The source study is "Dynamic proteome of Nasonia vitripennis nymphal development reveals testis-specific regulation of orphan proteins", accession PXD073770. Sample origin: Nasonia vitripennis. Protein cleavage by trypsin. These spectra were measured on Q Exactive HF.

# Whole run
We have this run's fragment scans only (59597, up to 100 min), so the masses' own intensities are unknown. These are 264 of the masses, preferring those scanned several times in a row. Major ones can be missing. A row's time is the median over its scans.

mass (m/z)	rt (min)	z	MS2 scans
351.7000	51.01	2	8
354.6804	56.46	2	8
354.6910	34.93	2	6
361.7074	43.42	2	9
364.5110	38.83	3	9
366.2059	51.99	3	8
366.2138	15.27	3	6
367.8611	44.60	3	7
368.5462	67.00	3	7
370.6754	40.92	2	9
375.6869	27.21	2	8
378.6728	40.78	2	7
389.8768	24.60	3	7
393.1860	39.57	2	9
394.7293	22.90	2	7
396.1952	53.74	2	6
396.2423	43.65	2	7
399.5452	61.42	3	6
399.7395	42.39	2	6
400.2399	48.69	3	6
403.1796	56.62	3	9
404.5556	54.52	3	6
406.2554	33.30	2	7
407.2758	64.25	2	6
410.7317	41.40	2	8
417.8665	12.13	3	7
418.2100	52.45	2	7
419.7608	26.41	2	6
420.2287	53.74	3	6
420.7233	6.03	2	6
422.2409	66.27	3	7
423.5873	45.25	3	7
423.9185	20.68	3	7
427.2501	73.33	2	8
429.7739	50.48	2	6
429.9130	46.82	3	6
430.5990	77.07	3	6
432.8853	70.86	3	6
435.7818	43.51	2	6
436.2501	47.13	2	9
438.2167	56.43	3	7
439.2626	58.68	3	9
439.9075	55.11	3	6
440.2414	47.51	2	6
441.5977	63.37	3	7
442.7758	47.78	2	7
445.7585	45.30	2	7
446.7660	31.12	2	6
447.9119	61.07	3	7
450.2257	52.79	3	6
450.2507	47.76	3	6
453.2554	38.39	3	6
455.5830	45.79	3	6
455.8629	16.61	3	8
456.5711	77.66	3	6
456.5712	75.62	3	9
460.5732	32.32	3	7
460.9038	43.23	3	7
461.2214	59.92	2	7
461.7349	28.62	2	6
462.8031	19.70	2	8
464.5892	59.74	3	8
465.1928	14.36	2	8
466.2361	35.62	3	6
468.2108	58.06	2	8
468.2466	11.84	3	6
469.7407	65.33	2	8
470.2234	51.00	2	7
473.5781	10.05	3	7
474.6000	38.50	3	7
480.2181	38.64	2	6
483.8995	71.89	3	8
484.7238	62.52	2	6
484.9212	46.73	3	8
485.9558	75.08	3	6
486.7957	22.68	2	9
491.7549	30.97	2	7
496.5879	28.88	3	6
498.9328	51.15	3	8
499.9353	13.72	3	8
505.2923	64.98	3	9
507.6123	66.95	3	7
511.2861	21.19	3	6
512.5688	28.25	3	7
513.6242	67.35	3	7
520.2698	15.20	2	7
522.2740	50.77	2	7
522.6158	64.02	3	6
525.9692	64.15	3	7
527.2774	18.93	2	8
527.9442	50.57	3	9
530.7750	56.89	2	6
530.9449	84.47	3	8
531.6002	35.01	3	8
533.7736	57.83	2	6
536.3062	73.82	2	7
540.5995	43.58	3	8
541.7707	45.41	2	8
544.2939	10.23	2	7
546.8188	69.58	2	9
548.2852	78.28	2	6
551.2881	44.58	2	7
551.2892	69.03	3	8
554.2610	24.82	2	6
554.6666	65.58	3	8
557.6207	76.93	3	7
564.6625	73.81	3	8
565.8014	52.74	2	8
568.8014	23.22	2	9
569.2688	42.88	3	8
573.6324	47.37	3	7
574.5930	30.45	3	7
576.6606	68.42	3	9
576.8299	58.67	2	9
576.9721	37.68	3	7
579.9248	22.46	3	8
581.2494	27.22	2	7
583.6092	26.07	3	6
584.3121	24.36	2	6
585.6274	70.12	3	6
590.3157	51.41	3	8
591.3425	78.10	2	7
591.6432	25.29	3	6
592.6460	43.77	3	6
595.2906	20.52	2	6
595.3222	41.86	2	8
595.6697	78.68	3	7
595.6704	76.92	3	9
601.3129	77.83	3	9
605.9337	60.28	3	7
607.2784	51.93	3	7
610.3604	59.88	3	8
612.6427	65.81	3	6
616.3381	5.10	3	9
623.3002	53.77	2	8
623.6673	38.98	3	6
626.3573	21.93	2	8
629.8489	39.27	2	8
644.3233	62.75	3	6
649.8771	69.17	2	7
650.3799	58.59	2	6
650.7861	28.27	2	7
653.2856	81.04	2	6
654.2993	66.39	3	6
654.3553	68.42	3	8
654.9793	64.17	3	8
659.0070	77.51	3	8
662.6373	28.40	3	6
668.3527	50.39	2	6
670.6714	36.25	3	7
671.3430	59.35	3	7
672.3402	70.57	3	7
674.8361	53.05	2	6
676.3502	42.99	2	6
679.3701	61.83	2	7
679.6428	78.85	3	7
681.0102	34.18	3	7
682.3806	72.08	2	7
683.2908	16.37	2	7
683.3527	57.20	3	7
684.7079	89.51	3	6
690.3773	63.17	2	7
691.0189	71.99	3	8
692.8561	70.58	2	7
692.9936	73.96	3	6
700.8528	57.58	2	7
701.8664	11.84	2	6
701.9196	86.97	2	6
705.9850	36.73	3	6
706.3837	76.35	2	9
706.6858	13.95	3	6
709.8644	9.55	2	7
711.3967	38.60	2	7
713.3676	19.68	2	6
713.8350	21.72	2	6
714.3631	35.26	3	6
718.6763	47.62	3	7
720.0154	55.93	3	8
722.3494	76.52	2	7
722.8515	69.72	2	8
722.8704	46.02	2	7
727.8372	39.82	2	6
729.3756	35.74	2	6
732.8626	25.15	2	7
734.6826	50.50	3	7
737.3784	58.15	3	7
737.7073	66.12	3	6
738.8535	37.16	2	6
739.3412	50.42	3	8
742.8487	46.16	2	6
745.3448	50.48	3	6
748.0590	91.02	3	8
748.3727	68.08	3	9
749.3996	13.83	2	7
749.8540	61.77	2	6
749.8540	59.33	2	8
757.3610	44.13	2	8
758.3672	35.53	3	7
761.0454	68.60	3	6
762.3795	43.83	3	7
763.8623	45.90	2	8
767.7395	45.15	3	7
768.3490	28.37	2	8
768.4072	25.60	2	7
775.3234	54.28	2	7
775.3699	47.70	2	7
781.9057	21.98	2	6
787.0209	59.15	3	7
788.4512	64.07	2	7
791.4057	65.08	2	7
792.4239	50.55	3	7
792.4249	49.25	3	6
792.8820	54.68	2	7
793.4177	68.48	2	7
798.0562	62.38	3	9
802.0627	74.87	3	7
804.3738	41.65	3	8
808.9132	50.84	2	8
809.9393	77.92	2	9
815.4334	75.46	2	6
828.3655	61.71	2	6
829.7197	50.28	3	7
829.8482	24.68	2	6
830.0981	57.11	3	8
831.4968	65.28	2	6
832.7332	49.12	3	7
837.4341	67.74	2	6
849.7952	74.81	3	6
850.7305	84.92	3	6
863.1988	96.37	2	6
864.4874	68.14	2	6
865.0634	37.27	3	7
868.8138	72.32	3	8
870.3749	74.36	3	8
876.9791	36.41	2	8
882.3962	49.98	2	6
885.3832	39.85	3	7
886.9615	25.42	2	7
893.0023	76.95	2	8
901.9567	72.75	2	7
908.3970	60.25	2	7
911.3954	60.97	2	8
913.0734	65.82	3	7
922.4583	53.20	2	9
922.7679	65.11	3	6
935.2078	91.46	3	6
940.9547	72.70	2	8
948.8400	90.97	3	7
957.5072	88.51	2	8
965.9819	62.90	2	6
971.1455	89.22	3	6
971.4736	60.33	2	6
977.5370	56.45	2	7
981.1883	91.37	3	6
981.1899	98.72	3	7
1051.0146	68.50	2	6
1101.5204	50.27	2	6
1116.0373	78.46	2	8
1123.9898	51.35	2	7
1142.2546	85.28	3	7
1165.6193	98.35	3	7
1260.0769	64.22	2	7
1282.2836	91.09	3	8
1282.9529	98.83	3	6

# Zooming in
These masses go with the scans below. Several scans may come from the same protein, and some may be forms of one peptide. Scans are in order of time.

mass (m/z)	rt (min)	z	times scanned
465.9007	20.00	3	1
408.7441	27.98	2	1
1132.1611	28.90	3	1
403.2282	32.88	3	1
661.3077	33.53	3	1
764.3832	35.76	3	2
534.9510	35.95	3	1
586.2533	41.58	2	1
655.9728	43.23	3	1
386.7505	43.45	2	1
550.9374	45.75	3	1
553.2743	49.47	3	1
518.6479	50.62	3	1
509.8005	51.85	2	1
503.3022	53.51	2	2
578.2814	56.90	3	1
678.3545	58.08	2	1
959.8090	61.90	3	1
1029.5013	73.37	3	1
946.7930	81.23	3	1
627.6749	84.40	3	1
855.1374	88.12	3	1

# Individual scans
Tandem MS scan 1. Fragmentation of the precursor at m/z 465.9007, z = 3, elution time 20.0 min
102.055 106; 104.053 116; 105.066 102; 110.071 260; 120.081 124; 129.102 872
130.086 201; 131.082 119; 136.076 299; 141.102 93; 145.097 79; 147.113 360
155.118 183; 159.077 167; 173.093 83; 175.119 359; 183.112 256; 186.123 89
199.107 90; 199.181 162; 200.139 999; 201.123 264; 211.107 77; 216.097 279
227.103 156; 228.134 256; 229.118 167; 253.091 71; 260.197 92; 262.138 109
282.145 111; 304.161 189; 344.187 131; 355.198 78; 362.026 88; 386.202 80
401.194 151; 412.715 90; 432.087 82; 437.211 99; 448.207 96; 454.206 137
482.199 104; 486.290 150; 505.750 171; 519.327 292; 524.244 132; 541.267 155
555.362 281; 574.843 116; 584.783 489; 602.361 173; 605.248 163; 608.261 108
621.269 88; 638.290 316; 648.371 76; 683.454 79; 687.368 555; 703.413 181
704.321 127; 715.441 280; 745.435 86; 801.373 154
Peaks accounted for:
147.113,y(1) +K
262.138,y(2) +D
687.368,y(6)
344.187,y(6)++
412.715,y(7)++ +H
505.750,y(9)++ +AD
541.267,y(10)++ +A
584.783,y(11)++ +S
228.134,b(2) +NL
386.202,b(4) +SA
129.102,y(1)-H2O
130.086,y(1)-NH3
211.107,b(2)-NH3
200.139,a(2)
110.071,imm H
Candidate peptides:
1) NLSAADHPTVQDK 0.99

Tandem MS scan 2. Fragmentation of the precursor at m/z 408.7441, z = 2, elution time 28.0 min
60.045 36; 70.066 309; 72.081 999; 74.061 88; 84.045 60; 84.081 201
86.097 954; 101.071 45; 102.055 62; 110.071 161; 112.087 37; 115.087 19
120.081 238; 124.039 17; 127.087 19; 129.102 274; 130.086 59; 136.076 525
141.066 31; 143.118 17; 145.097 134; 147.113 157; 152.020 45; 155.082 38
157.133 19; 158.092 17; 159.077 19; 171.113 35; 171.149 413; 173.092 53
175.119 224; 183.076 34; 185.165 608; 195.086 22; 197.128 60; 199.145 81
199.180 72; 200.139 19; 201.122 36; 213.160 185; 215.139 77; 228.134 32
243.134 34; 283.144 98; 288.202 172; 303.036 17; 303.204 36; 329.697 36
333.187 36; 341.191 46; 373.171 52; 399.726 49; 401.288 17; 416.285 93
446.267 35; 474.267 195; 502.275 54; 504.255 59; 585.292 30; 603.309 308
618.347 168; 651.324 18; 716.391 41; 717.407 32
Peaks accounted for:
147.113,y(1) +K
303.204,y(3) +GV
416.285,y(4) +L
618.347,y(6) +SD
717.407,y(7) +V
199.145,b(2) +VV
129.102,y(1)-H2O
130.086,y(1)-NH3
171.149,a(2)
373.171,internal SDLG
60.045,imm S
72.081,imm V
84.081,imm K-NH3
86.097,imm L/I
Candidate peptides:
1) VVSDLGVK 0.98

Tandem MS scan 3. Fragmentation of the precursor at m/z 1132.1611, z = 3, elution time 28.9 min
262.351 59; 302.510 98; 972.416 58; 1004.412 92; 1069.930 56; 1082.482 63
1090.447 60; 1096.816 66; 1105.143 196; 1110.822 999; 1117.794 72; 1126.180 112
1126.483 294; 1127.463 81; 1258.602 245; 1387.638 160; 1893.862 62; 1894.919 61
Peaks accounted for: none made
Candidate peptides: unassigned

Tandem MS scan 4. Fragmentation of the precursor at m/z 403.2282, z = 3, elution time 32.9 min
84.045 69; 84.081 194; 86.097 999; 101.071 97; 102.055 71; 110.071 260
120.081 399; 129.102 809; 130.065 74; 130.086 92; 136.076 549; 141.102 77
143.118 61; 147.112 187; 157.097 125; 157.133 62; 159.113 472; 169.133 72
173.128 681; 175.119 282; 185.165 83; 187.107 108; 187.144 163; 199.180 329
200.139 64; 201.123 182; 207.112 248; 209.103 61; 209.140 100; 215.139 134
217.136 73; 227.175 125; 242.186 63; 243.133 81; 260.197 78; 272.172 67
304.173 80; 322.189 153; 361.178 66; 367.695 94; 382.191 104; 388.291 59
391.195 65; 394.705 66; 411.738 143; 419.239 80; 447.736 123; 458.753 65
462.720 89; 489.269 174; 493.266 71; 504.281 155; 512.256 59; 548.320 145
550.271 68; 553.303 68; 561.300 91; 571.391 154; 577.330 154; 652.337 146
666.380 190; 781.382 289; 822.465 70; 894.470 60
Peaks accounted for:
175.119,y(1) +R
361.178,y(3) +GE
489.269,y(4) +K
652.337,y(5) +Y
781.382,y(6) +E
391.195,y(6)++
894.470,y(7) +I
447.736,y(7)++
504.281,y(8)++ +L
201.123,b(2) +TV
382.191,y(6)-H2O++
173.128,a(2)
84.045,imm E-H2O
84.081,imm K-NH3
86.097,imm L/I
102.055,imm E
136.076,imm Y
Candidate peptides:
1) TVLIEYKGER 0.99

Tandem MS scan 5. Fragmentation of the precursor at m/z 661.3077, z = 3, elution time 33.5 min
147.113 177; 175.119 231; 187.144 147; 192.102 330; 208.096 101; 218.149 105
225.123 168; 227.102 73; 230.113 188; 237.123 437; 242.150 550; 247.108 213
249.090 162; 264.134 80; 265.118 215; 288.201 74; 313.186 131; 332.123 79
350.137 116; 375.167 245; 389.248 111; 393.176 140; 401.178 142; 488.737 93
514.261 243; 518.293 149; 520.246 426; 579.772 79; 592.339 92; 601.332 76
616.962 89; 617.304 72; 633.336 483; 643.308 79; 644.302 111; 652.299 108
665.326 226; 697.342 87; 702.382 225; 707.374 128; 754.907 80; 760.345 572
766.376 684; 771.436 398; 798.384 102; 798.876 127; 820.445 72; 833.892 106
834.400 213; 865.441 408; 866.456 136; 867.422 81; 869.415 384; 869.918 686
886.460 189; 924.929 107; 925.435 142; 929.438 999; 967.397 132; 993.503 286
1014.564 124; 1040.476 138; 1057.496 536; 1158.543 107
Peaks accounted for:
175.119,y(1) +R
592.339,y(5)
707.374,y(6) +D
820.445,y(7) +L
760.345,y(13)++
867.422,y(15)++ +TL
249.090,b(2) +TM[Oxidation]
350.137,b(3) +T
332.123,b(3)-H2O
Candidate peptides:
1) TM[Oxidation]TLPENDDELDSTTKR 0.90

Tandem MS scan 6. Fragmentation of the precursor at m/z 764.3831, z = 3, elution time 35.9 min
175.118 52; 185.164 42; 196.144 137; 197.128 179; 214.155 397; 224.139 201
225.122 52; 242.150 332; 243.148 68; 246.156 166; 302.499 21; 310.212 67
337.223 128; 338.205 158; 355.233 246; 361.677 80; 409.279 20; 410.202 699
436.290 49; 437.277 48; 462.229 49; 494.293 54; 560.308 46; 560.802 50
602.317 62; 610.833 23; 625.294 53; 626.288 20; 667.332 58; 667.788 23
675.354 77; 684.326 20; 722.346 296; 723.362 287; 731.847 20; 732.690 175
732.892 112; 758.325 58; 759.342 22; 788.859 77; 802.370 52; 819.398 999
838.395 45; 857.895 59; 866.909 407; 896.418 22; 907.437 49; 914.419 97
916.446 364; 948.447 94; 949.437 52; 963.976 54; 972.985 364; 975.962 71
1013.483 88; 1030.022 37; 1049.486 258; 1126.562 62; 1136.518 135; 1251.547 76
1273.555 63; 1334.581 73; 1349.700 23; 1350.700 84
Peaks accounted for: none made
Candidate peptides: no reliable match

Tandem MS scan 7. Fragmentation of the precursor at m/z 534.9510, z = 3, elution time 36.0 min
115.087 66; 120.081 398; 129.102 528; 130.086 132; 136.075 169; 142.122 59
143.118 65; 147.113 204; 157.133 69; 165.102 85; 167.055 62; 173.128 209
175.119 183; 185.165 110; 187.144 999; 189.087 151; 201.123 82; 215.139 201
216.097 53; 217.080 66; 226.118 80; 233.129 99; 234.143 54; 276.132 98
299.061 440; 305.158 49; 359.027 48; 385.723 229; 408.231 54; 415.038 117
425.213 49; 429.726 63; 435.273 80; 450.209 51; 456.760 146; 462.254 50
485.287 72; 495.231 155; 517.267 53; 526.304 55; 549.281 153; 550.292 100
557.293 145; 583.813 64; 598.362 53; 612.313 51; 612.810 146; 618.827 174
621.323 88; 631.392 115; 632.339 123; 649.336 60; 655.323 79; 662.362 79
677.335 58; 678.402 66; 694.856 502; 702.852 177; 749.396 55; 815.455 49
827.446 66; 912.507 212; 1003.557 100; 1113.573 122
Peaks accounted for:
175.119,y(1) +R
435.273,y(3) +FI
550.292,y(4) +D
678.402,y(5) +K
815.455,y(6) +H
408.231,y(6)++
912.507,y(7) +P
456.760,y(7)++
1113.573,y(9) +SN
557.293,y(9)++
621.323,y(10)++ +Q
694.856,y(11)++ +F
215.139,b(2) +TI
612.313,y(10)-H2O++
612.810,y(10)-NH3++
187.144,a(2)
216.097,internal QS
120.081,imm F
Candidate peptides:
1) TIFQSNPHKDFIR 0.99

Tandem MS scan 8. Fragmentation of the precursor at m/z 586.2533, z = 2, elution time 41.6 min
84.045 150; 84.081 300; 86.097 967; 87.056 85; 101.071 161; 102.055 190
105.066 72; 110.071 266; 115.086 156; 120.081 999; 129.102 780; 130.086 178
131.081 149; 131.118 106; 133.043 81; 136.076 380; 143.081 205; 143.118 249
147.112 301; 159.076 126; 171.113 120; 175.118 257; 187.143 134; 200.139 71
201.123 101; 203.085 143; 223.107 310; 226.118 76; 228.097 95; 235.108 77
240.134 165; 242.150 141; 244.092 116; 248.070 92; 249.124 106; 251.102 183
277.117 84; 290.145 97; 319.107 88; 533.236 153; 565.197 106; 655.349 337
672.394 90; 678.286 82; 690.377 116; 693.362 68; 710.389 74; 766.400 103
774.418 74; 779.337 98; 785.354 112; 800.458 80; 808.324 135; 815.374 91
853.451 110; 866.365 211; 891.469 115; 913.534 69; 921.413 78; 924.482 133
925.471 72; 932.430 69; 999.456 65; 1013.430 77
Peaks accounted for:
175.118,y(1) +R
290.145,y(2) +D
565.197,y(4) +C[Carbamidomethyl]D
678.286,y(5) +L
779.337,y(6) +T
866.365,y(7) +S
1013.430,y(8) +F
159.076,b(2) +SA
131.081,a(2)
86.097,imm L/I
120.081,imm F
133.043,imm C(cam)
Candidate peptides:
1) SAFSTLC[Carbamidomethyl]DDR 0.90

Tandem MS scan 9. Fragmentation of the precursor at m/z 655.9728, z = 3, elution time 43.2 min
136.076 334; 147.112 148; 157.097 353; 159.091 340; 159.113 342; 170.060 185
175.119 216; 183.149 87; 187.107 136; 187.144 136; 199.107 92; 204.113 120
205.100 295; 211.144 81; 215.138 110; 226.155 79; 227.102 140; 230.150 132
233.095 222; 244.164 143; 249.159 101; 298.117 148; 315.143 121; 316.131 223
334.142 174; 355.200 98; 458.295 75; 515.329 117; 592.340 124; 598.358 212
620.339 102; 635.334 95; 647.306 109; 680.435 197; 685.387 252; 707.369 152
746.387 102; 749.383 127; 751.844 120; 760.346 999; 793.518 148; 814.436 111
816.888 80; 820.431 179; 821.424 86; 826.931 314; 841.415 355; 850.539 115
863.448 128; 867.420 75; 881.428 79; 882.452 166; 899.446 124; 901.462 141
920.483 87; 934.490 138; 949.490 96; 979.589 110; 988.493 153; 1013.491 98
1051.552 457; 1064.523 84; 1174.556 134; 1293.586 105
Relative to scan 5, this peptide measures about 16.00 Da lighter. Shared peaks include scan 5's y(1), y(5), y(6), y(13)++ and y(15)++.
Peaks accounted for:
175.119,y(1) +R
592.340,y(5)
707.369,y(6) +D
949.490,y(8) +EL
1064.523,y(9) +D
1293.586,y(11) +ND
647.306,y(11)++
760.346,y(13)++ +PE
816.888,y(14)++ +L
867.420,y(15)++ +T
233.095,b(2) +TM
334.142,b(3) +T
751.844,y(13)-NH3++
316.131,b(3)-H2O
205.100,a(2)
Candidate peptides:
1) TMTLPENDDELDSTTKR 0.99

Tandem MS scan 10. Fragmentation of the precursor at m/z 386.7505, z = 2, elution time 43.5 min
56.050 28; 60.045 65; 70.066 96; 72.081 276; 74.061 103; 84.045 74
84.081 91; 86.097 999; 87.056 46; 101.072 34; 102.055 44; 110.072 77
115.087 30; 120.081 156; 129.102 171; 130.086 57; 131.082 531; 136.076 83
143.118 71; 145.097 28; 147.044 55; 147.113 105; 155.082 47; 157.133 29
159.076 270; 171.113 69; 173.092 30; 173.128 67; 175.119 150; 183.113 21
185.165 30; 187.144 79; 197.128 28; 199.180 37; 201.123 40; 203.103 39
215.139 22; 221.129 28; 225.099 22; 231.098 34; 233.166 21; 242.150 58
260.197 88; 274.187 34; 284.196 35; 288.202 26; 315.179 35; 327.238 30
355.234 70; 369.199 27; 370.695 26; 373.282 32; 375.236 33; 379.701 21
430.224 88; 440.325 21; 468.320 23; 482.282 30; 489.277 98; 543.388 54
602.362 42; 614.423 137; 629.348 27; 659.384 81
Peaks accounted for:
147.113,y(1) +K
260.197,y(2) +L
373.282,y(3) +L
543.388,y(5) +GL
614.423,y(6) +A
159.076,b(2) +SA
129.102,y(1)-H2O
130.086,y(1)-NH3
60.045,a(1)
131.082,a(2)
143.118,internal GL-CO
171.113,internal GL
242.150,internal AGL
284.196,internal GLL
355.234,internal AGLL
84.081,imm K-NH3
86.097,imm L/I
Candidate peptides:
1) SAAGLLLK 0.99

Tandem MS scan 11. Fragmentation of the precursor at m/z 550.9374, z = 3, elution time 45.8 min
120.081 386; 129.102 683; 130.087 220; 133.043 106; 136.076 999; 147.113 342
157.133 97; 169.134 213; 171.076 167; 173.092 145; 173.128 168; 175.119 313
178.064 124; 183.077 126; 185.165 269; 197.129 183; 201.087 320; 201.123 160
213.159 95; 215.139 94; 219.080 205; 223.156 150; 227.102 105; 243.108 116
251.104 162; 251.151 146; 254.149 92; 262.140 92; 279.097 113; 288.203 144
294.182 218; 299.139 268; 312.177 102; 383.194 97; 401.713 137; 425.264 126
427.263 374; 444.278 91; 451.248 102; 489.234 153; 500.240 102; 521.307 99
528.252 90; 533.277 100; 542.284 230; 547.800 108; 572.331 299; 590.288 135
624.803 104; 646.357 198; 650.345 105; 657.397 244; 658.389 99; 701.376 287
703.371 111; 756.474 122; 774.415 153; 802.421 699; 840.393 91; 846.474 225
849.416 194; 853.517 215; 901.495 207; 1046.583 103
Peaks accounted for:
147.113,y(1) +K
646.357,y(6)
846.474,y(8) +SI
1046.583,y(10) +SL
129.102,y(1)-H2O
130.087,y(1)-NH3
299.139,a(2)
136.076,imm Y
Candidate peptides:
1) YYDYSLSINGAEKK 0.90
Likely co-fragmented peptide: EAVTEFLHR (2+, m/z 551.29): y(1) 175.119, b(2) 201.087, y(2) 312.177, y(3) 425.264, y(4) 572.331, y(5) 701.376, y(6) 802.421, y(7) 901.495

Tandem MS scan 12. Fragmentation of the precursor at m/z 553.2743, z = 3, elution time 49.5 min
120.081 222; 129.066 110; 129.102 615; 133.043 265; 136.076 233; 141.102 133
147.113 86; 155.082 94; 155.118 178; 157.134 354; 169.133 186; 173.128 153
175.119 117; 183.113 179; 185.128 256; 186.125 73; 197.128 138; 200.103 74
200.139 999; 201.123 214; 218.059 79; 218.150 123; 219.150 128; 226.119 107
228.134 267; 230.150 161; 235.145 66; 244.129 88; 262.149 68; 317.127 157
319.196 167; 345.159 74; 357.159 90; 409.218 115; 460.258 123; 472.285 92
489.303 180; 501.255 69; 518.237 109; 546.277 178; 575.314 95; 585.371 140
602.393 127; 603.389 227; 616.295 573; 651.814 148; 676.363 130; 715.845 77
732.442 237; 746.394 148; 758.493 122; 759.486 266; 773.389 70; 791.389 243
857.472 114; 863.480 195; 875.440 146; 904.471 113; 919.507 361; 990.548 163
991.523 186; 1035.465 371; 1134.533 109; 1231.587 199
Peaks accounted for:
175.119,y(1) +R
262.149,y(2) +S
409.218,y(3) +F
546.277,y(4) +H
746.394,y(6) +SI
875.440,y(7) +E
1035.465,y(8) +C[Carbamidomethyl]
518.237,y(8)++
1134.533,y(9) +V
1231.587,y(10) +P
616.295,y(10)++
651.814,y(11)++ +A
715.845,y(13)++ +GA
228.134,b(2) +NI
200.139,a(2)
200.103,internal GAA
357.159,internal PVC[Carbamidomethyl]
120.081,imm F
133.043,imm C(cam)
Candidate peptides:
1) NIGAAPVC[Carbamidomethyl]ESIHFSR 0.99

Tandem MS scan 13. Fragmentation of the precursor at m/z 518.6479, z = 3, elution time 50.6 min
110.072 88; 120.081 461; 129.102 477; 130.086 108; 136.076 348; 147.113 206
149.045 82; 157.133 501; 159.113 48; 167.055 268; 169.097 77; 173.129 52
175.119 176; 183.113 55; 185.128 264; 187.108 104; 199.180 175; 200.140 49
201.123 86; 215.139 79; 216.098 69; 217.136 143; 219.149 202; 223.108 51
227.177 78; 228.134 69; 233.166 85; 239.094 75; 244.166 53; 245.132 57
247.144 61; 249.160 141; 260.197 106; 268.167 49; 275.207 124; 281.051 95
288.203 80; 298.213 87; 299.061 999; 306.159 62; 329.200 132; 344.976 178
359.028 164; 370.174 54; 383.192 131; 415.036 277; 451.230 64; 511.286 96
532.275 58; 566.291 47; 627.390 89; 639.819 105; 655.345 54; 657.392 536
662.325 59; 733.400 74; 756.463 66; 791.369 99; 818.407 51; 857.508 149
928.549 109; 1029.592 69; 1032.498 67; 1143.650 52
Peaks accounted for:
147.113,y(1) +K
275.207,y(2) +K
657.392,y(6)
329.200,y(6)++
756.463,y(7) +V
857.508,y(8) +T
928.549,y(9) +A
1029.592,y(10) +T
185.128,b(2) +AL
298.213,b(3) +I
129.102,y(1)-H2O
130.086,y(1)-NH3
187.108,y(3)-NH3++
157.133,a(2)
268.167,internal VPA
383.192,internal PAVD
511.286,internal PAVDK
Candidate peptides:
1) ALILNTATVPAVDKK 0.99

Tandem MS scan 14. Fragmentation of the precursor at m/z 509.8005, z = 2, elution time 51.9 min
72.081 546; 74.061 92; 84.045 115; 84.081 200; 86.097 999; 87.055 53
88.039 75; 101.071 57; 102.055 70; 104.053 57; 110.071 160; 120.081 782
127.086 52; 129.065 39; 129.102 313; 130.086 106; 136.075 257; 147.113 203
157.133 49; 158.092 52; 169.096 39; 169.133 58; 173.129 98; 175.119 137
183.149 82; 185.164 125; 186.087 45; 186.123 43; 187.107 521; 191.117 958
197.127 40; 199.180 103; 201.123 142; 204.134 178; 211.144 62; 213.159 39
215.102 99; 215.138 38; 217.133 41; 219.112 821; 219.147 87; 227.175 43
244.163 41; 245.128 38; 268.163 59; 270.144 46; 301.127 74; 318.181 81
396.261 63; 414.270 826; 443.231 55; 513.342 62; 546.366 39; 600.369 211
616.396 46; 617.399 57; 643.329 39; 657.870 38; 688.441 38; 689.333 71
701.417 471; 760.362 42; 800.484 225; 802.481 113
Peaks accounted for:
147.113,y(1) +K
204.134,y(2) +G
414.270,y(4) +PI
513.342,y(5) +V
600.369,y(6) +S
701.417,y(7) +T
800.484,y(8) +V
219.112,b(2) +AF
318.181,b(3) +V
129.102,y(1)-H2O
130.086,y(1)-NH3
186.123,y(2)-H2O
187.107,y(2)-NH3
396.261,y(4)-H2O
191.117,a(2)
169.133,internal VP-CO
173.129,internal VT-CO
183.149,internal PI-CO
197.127,internal VP
201.123,internal VT
211.144,internal PI
268.163,internal PIG
72.081,imm V
74.061,imm T
84.081,imm K-NH3
86.097,imm L/I
120.081,imm F
Candidate peptides:
1) AFVTSVPIGK 0.99

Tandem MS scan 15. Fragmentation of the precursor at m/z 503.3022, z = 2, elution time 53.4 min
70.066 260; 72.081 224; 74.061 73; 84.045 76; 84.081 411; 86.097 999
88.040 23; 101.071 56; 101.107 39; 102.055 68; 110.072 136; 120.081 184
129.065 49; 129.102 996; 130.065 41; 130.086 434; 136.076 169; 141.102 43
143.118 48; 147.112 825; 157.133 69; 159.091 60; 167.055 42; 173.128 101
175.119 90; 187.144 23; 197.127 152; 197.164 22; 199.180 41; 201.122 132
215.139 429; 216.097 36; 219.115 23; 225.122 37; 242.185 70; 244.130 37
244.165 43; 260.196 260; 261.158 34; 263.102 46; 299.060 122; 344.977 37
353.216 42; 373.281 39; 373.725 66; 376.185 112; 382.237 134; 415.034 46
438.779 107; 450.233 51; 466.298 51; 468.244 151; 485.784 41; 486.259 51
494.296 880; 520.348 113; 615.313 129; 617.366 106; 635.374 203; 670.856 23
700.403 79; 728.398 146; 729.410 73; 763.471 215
Peaks accounted for:
147.112,y(1) +K
260.196,y(2) +L
373.281,y(3) +L
520.348,y(4) +F
635.374,y(5) +D
763.471,y(6) +K
382.237,y(6)++
438.779,y(7)++ +I
486.259,b(4)
129.102,y(1)-H2O
130.086,y(1)-NH3
242.185,y(2)-H2O
617.366,y(5)-H2O
373.725,y(6)-NH3++
225.122,b(2)-H2O
353.216,b(3)-H2O
468.244,b(4)-H2O
615.313,b(5)-H2O
728.398,b(6)-H2O
102.055,a(1)
215.139,a(2)
494.296,precursor-H2O++
244.130,internal KD
261.158,internal FL
263.102,internal DF
376.185,internal DFL
84.045,imm E-H2O
84.081,imm K-NH3
86.097,imm L/I
88.040,imm D
101.107,imm K
120.081,imm F
Candidate peptides:
1) EIKDFLLK 0.99

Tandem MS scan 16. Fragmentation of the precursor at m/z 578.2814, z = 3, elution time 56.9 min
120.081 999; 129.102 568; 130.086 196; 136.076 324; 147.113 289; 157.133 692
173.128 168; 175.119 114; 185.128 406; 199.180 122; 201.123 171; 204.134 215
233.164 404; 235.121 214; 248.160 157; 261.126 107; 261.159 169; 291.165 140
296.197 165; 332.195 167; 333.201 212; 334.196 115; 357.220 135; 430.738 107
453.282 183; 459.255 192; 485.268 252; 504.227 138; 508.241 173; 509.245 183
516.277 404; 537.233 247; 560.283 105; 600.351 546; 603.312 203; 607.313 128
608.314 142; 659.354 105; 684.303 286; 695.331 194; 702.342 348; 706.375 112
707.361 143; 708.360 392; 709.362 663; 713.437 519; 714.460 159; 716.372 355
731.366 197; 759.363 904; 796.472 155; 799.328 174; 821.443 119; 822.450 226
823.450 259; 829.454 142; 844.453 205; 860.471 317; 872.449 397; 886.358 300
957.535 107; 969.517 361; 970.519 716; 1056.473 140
Peaks accounted for:
147.113,y(1) +K
248.160,y(2) +T
537.233,y(4) +C[Carbamidomethyl]E
684.303,y(5) +F
799.328,y(6) +D
886.358,y(7) +S
1056.473,y(9) +GI
695.331,y(12)++ +PHV
129.102,y(1)-H2O
130.086,y(1)-NH3
560.283,b(5)-H2O
659.354,b(6)-H2O
716.372,b(7)-H2O
829.454,b(8)-H2O
120.081,imm F
Candidate peptides:
1) ETLPHVGISDFC[Carbamidomethyl]ETK 0.99
Likely co-fragmented peptide: KGGPIFLM[Oxidation]IGGEGPASGK (3+, m/z 577.97): y(2) 204.134, y(3) 291.165, b(5) 453.282, y(5) 459.255, y(6) 516.277, b(6) 600.351, y(8) 702.342, b(7) 713.437, y(9) 759.363, b(8) 860.471, y(10) 872.449

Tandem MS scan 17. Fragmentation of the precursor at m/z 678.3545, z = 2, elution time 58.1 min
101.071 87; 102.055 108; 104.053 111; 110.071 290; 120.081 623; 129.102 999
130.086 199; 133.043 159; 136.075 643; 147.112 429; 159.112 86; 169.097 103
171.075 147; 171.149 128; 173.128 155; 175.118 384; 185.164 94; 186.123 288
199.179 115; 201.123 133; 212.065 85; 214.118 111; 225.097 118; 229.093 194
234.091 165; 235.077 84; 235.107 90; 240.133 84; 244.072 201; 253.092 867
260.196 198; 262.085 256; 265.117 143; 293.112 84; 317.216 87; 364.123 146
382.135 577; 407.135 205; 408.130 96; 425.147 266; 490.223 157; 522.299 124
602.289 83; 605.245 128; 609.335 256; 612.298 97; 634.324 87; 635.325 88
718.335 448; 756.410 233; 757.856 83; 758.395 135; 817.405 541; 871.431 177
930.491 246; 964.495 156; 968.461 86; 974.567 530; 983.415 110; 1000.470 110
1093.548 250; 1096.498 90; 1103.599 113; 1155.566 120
Peaks accounted for:
147.112,y(1) +K
260.196,y(2) +L
974.567,y(9)
1103.599,y(10) +E
253.092,b(2) +DH
382.135,b(3) +E
983.415,b(9)
1096.498,b(10) +I
129.102,y(1)-H2O
130.086,y(1)-NH3
364.123,b(3)-H2O
225.097,a(2)
602.289,internal PNTFAA
102.055,imm E
110.071,imm H
120.081,imm F
Candidate peptides:
1) DHEPNTFAAILK 0.90
Likely co-fragmented peptide: C[Carbamidomethyl]TYLVLDEADR (2+, m/z 677.82): y(1) 175.118, b(2) 262.085, b(3) 425.147, y(4) 490.223, y(6) 718.335, y(7) 817.405, y(8) 930.491, y(9) 1093.548

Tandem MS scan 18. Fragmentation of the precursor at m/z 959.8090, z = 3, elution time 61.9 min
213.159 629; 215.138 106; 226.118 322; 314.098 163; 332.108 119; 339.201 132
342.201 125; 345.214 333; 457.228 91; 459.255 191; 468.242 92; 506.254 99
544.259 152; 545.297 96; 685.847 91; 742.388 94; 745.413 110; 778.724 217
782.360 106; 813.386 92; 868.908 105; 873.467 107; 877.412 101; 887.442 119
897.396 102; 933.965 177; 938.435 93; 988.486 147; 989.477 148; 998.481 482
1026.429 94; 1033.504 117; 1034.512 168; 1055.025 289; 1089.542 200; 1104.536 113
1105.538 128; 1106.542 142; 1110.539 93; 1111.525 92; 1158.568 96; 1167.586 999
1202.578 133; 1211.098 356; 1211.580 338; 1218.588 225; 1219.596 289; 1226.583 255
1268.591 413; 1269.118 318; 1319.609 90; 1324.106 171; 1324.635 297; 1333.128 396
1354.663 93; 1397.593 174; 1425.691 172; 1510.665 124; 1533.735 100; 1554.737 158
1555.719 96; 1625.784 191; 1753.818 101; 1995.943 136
Peaks accounted for:
345.214,y(3) +PTK
459.255,y(4) +N
887.442,y(8)
988.486,y(9) +T
1089.542,y(10) +T
1226.583,y(11) +H
1354.663,y(12) +Q
1425.691,y(13) +A
1554.737,y(14) +E
1625.784,y(15) +A
813.386,y(15)++
1753.818,y(16) +Q
877.412,y(16)++
933.965,y(17)++ +L
1995.943,y(18) +E
998.481,y(18)++
1055.025,y(19)++ +I
1167.586,y(21)++ +PQ
1211.098,y(22)++ +S
1268.591,y(23)++ +D
1333.128,y(24)++ +E
213.159,b(2) +IV
342.201,b(3) +E
457.228,b(4) +D
544.259,b(5) +S
868.908,y(16)-NH3++
989.477,y(18)-H2O++
1110.539,y(20)-NH3++
1158.568,y(21)-H2O++
1202.578,y(22)-NH3++
1324.106,y(24)-H2O++
1324.635,y(24)-NH3++
226.118,internal PQ
314.098,internal EDS-H2O
332.108,internal EDS
339.201,internal PQI
468.242,internal PQIE
Candidate peptides:
1) IVEDSPQIELQAEAQHTTGEIENPTK 0.99
Likely co-fragmented peptide: EGTDSSQGKPQLISNINAC[Carbamidomethyl]QTVAEAVR (3+, m/z 958.47): y(7) 745.413, y(9) 1033.504, y(10) 1104.536, y(11) 1218.588

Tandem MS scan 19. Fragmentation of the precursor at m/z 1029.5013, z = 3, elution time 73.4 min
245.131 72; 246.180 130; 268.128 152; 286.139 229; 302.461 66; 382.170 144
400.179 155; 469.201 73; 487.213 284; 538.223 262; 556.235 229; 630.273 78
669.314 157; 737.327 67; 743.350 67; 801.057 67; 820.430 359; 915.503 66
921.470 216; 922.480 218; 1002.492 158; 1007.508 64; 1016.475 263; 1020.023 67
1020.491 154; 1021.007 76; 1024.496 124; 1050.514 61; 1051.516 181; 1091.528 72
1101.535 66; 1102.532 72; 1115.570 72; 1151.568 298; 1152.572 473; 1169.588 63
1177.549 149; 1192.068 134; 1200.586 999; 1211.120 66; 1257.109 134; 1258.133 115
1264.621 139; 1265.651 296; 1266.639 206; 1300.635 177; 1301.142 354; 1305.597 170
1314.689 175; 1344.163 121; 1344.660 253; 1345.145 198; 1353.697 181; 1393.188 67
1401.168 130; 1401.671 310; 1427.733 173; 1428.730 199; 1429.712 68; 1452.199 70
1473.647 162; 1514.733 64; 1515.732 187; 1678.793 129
Peaks accounted for:
246.180,y(2) +VK
1305.597,y(10)
1016.475,y(16)++
1101.535,y(18)++ +GL
1200.586,y(20)++ +PT
1257.109,y(21)++ +L
1300.635,y(22)++ +S
1344.163,y(23)++ +S
1401.168,y(24)++ +N
286.139,b(3) +[Acetyl]-AAT
400.179,b(4) +N
487.213,b(5) +S
1152.572,b(12)
1192.068,y(20)-NH3++
268.128,b(3)-H2O
382.170,b(4)-H2O
469.201,b(5)-H2O
556.235,b(6)-H2O
669.314,b(7)-H2O
1264.621,b(13)-NH3
1020.491,b(19)-H2O++
1021.007,b(19)-NH3++
538.223,internal FNEF
1301.142,y(22)++ isotope
1344.660,y(23)++ isotope
1401.671,y(24)++ isotope
Candidate peptides:
1) [Acetyl]-AATNSSLPTGLPEKKEDEFNEFYTEVK 0.90

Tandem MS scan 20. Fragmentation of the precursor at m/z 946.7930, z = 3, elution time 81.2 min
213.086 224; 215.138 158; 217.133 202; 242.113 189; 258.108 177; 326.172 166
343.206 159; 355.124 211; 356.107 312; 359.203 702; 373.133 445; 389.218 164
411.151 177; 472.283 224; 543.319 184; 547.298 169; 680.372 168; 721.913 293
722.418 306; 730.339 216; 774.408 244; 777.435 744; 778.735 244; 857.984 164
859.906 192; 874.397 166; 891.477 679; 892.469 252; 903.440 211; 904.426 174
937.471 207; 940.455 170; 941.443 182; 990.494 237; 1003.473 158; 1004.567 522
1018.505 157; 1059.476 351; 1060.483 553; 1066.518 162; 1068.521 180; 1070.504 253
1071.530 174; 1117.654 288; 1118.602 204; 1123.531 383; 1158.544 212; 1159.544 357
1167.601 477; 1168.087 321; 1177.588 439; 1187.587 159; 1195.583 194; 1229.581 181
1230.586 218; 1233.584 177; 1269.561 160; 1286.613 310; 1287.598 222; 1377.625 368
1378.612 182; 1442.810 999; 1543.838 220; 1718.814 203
Peaks accounted for:
359.203,y(3) +PSR
472.283,y(4) +I
543.319,y(5) +A
680.372,y(6) +H
777.435,y(7) +P
389.218,y(7)++
891.477,y(8) +N
1004.567,y(9) +I
1117.654,y(10) +I
1442.810,y(13) +PDI
721.913,y(13)++
1543.838,y(14) +T
1167.601,y(21)++
258.108,b(2) +QE
373.133,b(3) +D
355.124,b(3)-H2O
356.107,b(3)-NH3
940.455,precursor-H2O+++
326.172,internal PDI
722.418,y(13)++ isotope
Candidate peptides:
1) QEDMPFSC[Carbamidomethyl]EGLTPDIIINPHAIPSR with an M+1 precursor 0.99

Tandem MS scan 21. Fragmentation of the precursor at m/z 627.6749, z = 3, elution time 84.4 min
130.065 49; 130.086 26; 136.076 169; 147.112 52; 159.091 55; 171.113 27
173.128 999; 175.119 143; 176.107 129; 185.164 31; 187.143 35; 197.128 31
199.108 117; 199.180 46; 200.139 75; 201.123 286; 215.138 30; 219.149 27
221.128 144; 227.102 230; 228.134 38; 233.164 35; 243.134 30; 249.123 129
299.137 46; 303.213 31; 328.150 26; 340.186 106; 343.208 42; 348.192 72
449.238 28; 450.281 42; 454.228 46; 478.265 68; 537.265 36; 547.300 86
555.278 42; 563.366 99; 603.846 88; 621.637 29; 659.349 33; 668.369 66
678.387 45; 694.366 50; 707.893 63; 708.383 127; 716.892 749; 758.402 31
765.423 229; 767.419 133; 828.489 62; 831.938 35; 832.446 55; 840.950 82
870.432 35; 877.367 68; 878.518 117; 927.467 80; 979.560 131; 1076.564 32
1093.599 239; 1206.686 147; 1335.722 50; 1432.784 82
Peaks accounted for:
175.119,y(1) +R
303.213,y(2) +K
450.281,y(3) +F
563.366,y(4) +I
678.387,y(5) +D
765.423,y(6) +S
878.518,y(7) +L
979.560,y(8) +T
1093.599,y(9) +N
547.300,y(9)++
1206.686,y(10) +L
603.846,y(10)++
1335.722,y(11) +E
668.369,y(11)++
1432.784,y(12) +P
716.892,y(12)++
767.419,y(13)++ +T
840.950,y(14)++ +F
201.123,b(2) +SI
348.192,b(3) +F
449.238,b(4) +T
1076.564,y(9)-NH3
707.893,y(12)-H2O++
708.383,y(12)-NH3++
758.402,y(13)-H2O++
831.938,y(14)-H2O++
832.446,y(14)-NH3++
173.128,a(2)
171.113,internal TP-CO
187.143,internal TL-CO
197.128,internal TL-H2O
199.108,internal TP
200.139,internal LN-CO
215.138,internal TL
221.128,internal FT-CO
227.102,internal PE
228.134,internal LN
243.134,internal EL
249.123,internal FT
328.150,internal TPE
340.186,internal PEL
454.228,internal PELN
555.278,internal PELNT
Candidate peptides:
1) SIFTPELNTLSDIFKR 0.99

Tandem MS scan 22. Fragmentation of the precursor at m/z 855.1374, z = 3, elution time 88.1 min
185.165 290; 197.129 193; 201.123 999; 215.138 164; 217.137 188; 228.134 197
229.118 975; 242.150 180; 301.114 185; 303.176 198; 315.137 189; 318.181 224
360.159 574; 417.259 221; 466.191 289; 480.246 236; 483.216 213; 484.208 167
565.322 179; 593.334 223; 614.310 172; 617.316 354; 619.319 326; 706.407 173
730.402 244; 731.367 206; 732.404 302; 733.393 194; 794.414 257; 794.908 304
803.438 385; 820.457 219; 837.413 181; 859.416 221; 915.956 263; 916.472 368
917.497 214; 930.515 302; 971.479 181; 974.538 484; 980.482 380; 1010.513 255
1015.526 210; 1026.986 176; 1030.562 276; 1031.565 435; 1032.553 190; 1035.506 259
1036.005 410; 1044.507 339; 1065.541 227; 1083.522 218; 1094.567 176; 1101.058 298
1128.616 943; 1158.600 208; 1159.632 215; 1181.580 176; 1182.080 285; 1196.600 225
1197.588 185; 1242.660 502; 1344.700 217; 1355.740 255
Peaks accounted for:
617.316,y(5)
730.402,y(6) +I
930.515,y(8) +SL
1031.565,y(9) +T
1128.616,y(10) +P
1242.660,y(11) +N
1355.740,y(12) +L
974.538,y(18)++
301.114,b(3) +QGD
614.310,b(6) +LSL
917.497,y(17)-NH3++
483.216,b(5)-H2O
484.208,b(5)-NH3
480.246,internal PDGPL
593.334,internal PDGPLL
Candidate peptides:
1) QGDLSLPDGPLLLNPTSLISAFHR with an M+2 precursor 0.90

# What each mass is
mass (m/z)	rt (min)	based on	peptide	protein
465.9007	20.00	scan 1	NLSAADHPTVQDK	Methylosome protein 50 (A0A7M7G125)
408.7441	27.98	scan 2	VVSDLGVK	Tetratricopeptide repeat protein 14 homolog (A0A7M7G4F4)
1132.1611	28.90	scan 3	unknown	-
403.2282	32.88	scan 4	TVLIEYKGER	Sulfatase N-terminal domain-containing protein (A0A7M6UCQ7)
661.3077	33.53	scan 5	TM[Oxidation]TLPENDDELDSTTKR	DNA-directed RNA polymerase subunit beta (A0A7M7QEI8)
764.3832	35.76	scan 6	unknown	-
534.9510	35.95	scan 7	TIFQSNPHKDFIR	Methylosome protein 50 (A0A7M7G125)
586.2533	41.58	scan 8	SAFSTLC[Carbamidomethyl]DDR	phosphatidate phosphatase (A0A7M7IUU7)
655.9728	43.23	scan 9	TMTLPENDDELDSTTKR	DNA-directed RNA polymerase subunit beta (A0A7M7QEI8)
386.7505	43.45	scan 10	SAAGLLLK	Tetratricopeptide repeat protein 14 homolog (A0A7M7G4F4)
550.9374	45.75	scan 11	YYDYSLSINGAEKK	Sulfatase N-terminal domain-containing protein (A0A7M6UCQ7)
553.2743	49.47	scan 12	NIGAAPVC[Carbamidomethyl]ESIHFSR	Methylosome protein 50 (A0A7M7G125)
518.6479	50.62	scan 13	ALILNTATVPAVDKK	Tetratricopeptide repeat protein 14 homolog (A0A7M7G4F4)
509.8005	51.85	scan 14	AFVTSVPIGK	Alpha-N-acetylglucosaminidase (A0A7M7QJQ1)
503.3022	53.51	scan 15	EIKDFLLK	Large ribosomal subunit protein eL38 (A0A7M7LV11)
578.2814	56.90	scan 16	ETLPHVGISDFC[Carbamidomethyl]ETK	DNA-directed RNA polymerase subunit beta (A0A7M7QEI8)
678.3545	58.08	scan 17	DHEPNTFAAILK	Sulfatase N-terminal domain-containing protein (A0A7M6UCQ7)
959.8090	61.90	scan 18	IVEDSPQIELQAEAQHTTGEIENPTK	DNA-directed RNA polymerase subunit beta (A0A7M7QEI8)
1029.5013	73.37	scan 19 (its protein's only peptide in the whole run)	[Acetyl]-AATNSSLPTGLPEKKEDEFNEFYTEVK	J domain-containing protein (A0A7M7LJY7) (rests on one peptide)
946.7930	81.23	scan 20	QEDMPFSC[Carbamidomethyl]EGLTPDIIINPHAIPSR with an M+1 precursor	DNA-directed RNA polymerase subunit beta (A0A7M7QEI8)
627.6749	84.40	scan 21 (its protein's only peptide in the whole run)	SIFTPELNTLSDIFKR	Uncharacterized protein (A0A7M7GCZ2) (rests on one peptide)
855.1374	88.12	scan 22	QGDLSLPDGPLLLNPTSLISAFHR with an M+2 precursor	phosphatidate phosphatase (A0A7M7IUU7)

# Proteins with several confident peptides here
- Scans 1, 7 and 12: 3 peptides of Methylosome protein 50 (A0A7M7G125). These scans cover residues 19-31, 250-264 and 299-311 of its 337 residues.
- Scans 2, 10 and 13: 3 peptides of Tetratricopeptide repeat protein 14 homolog (A0A7M7G4F4). These scans cover residues 137-144 and 155-177 of its 1348 residues.
- Scans 4, 11 and 17: 3 peptides of Sulfatase N-terminal domain-containing protein (A0A7M6UCQ7). These scans cover residues 105-116, 158-171 and 380-389 of its 501 residues.
- Scans 5, 9, 16, 18 and 20: 4 peptides of DNA-directed RNA polymerase subunit beta (A0A7M7QEI8). These scans cover residues 57-82, 345-359, 870-886 and 951-975 of its 1174 residues.
- Scans 8 and 22: 2 peptides of phosphatidate phosphatase (A0A7M7IUU7). These scans cover residues 764-773 and 1080-1103 of its 1222 residues.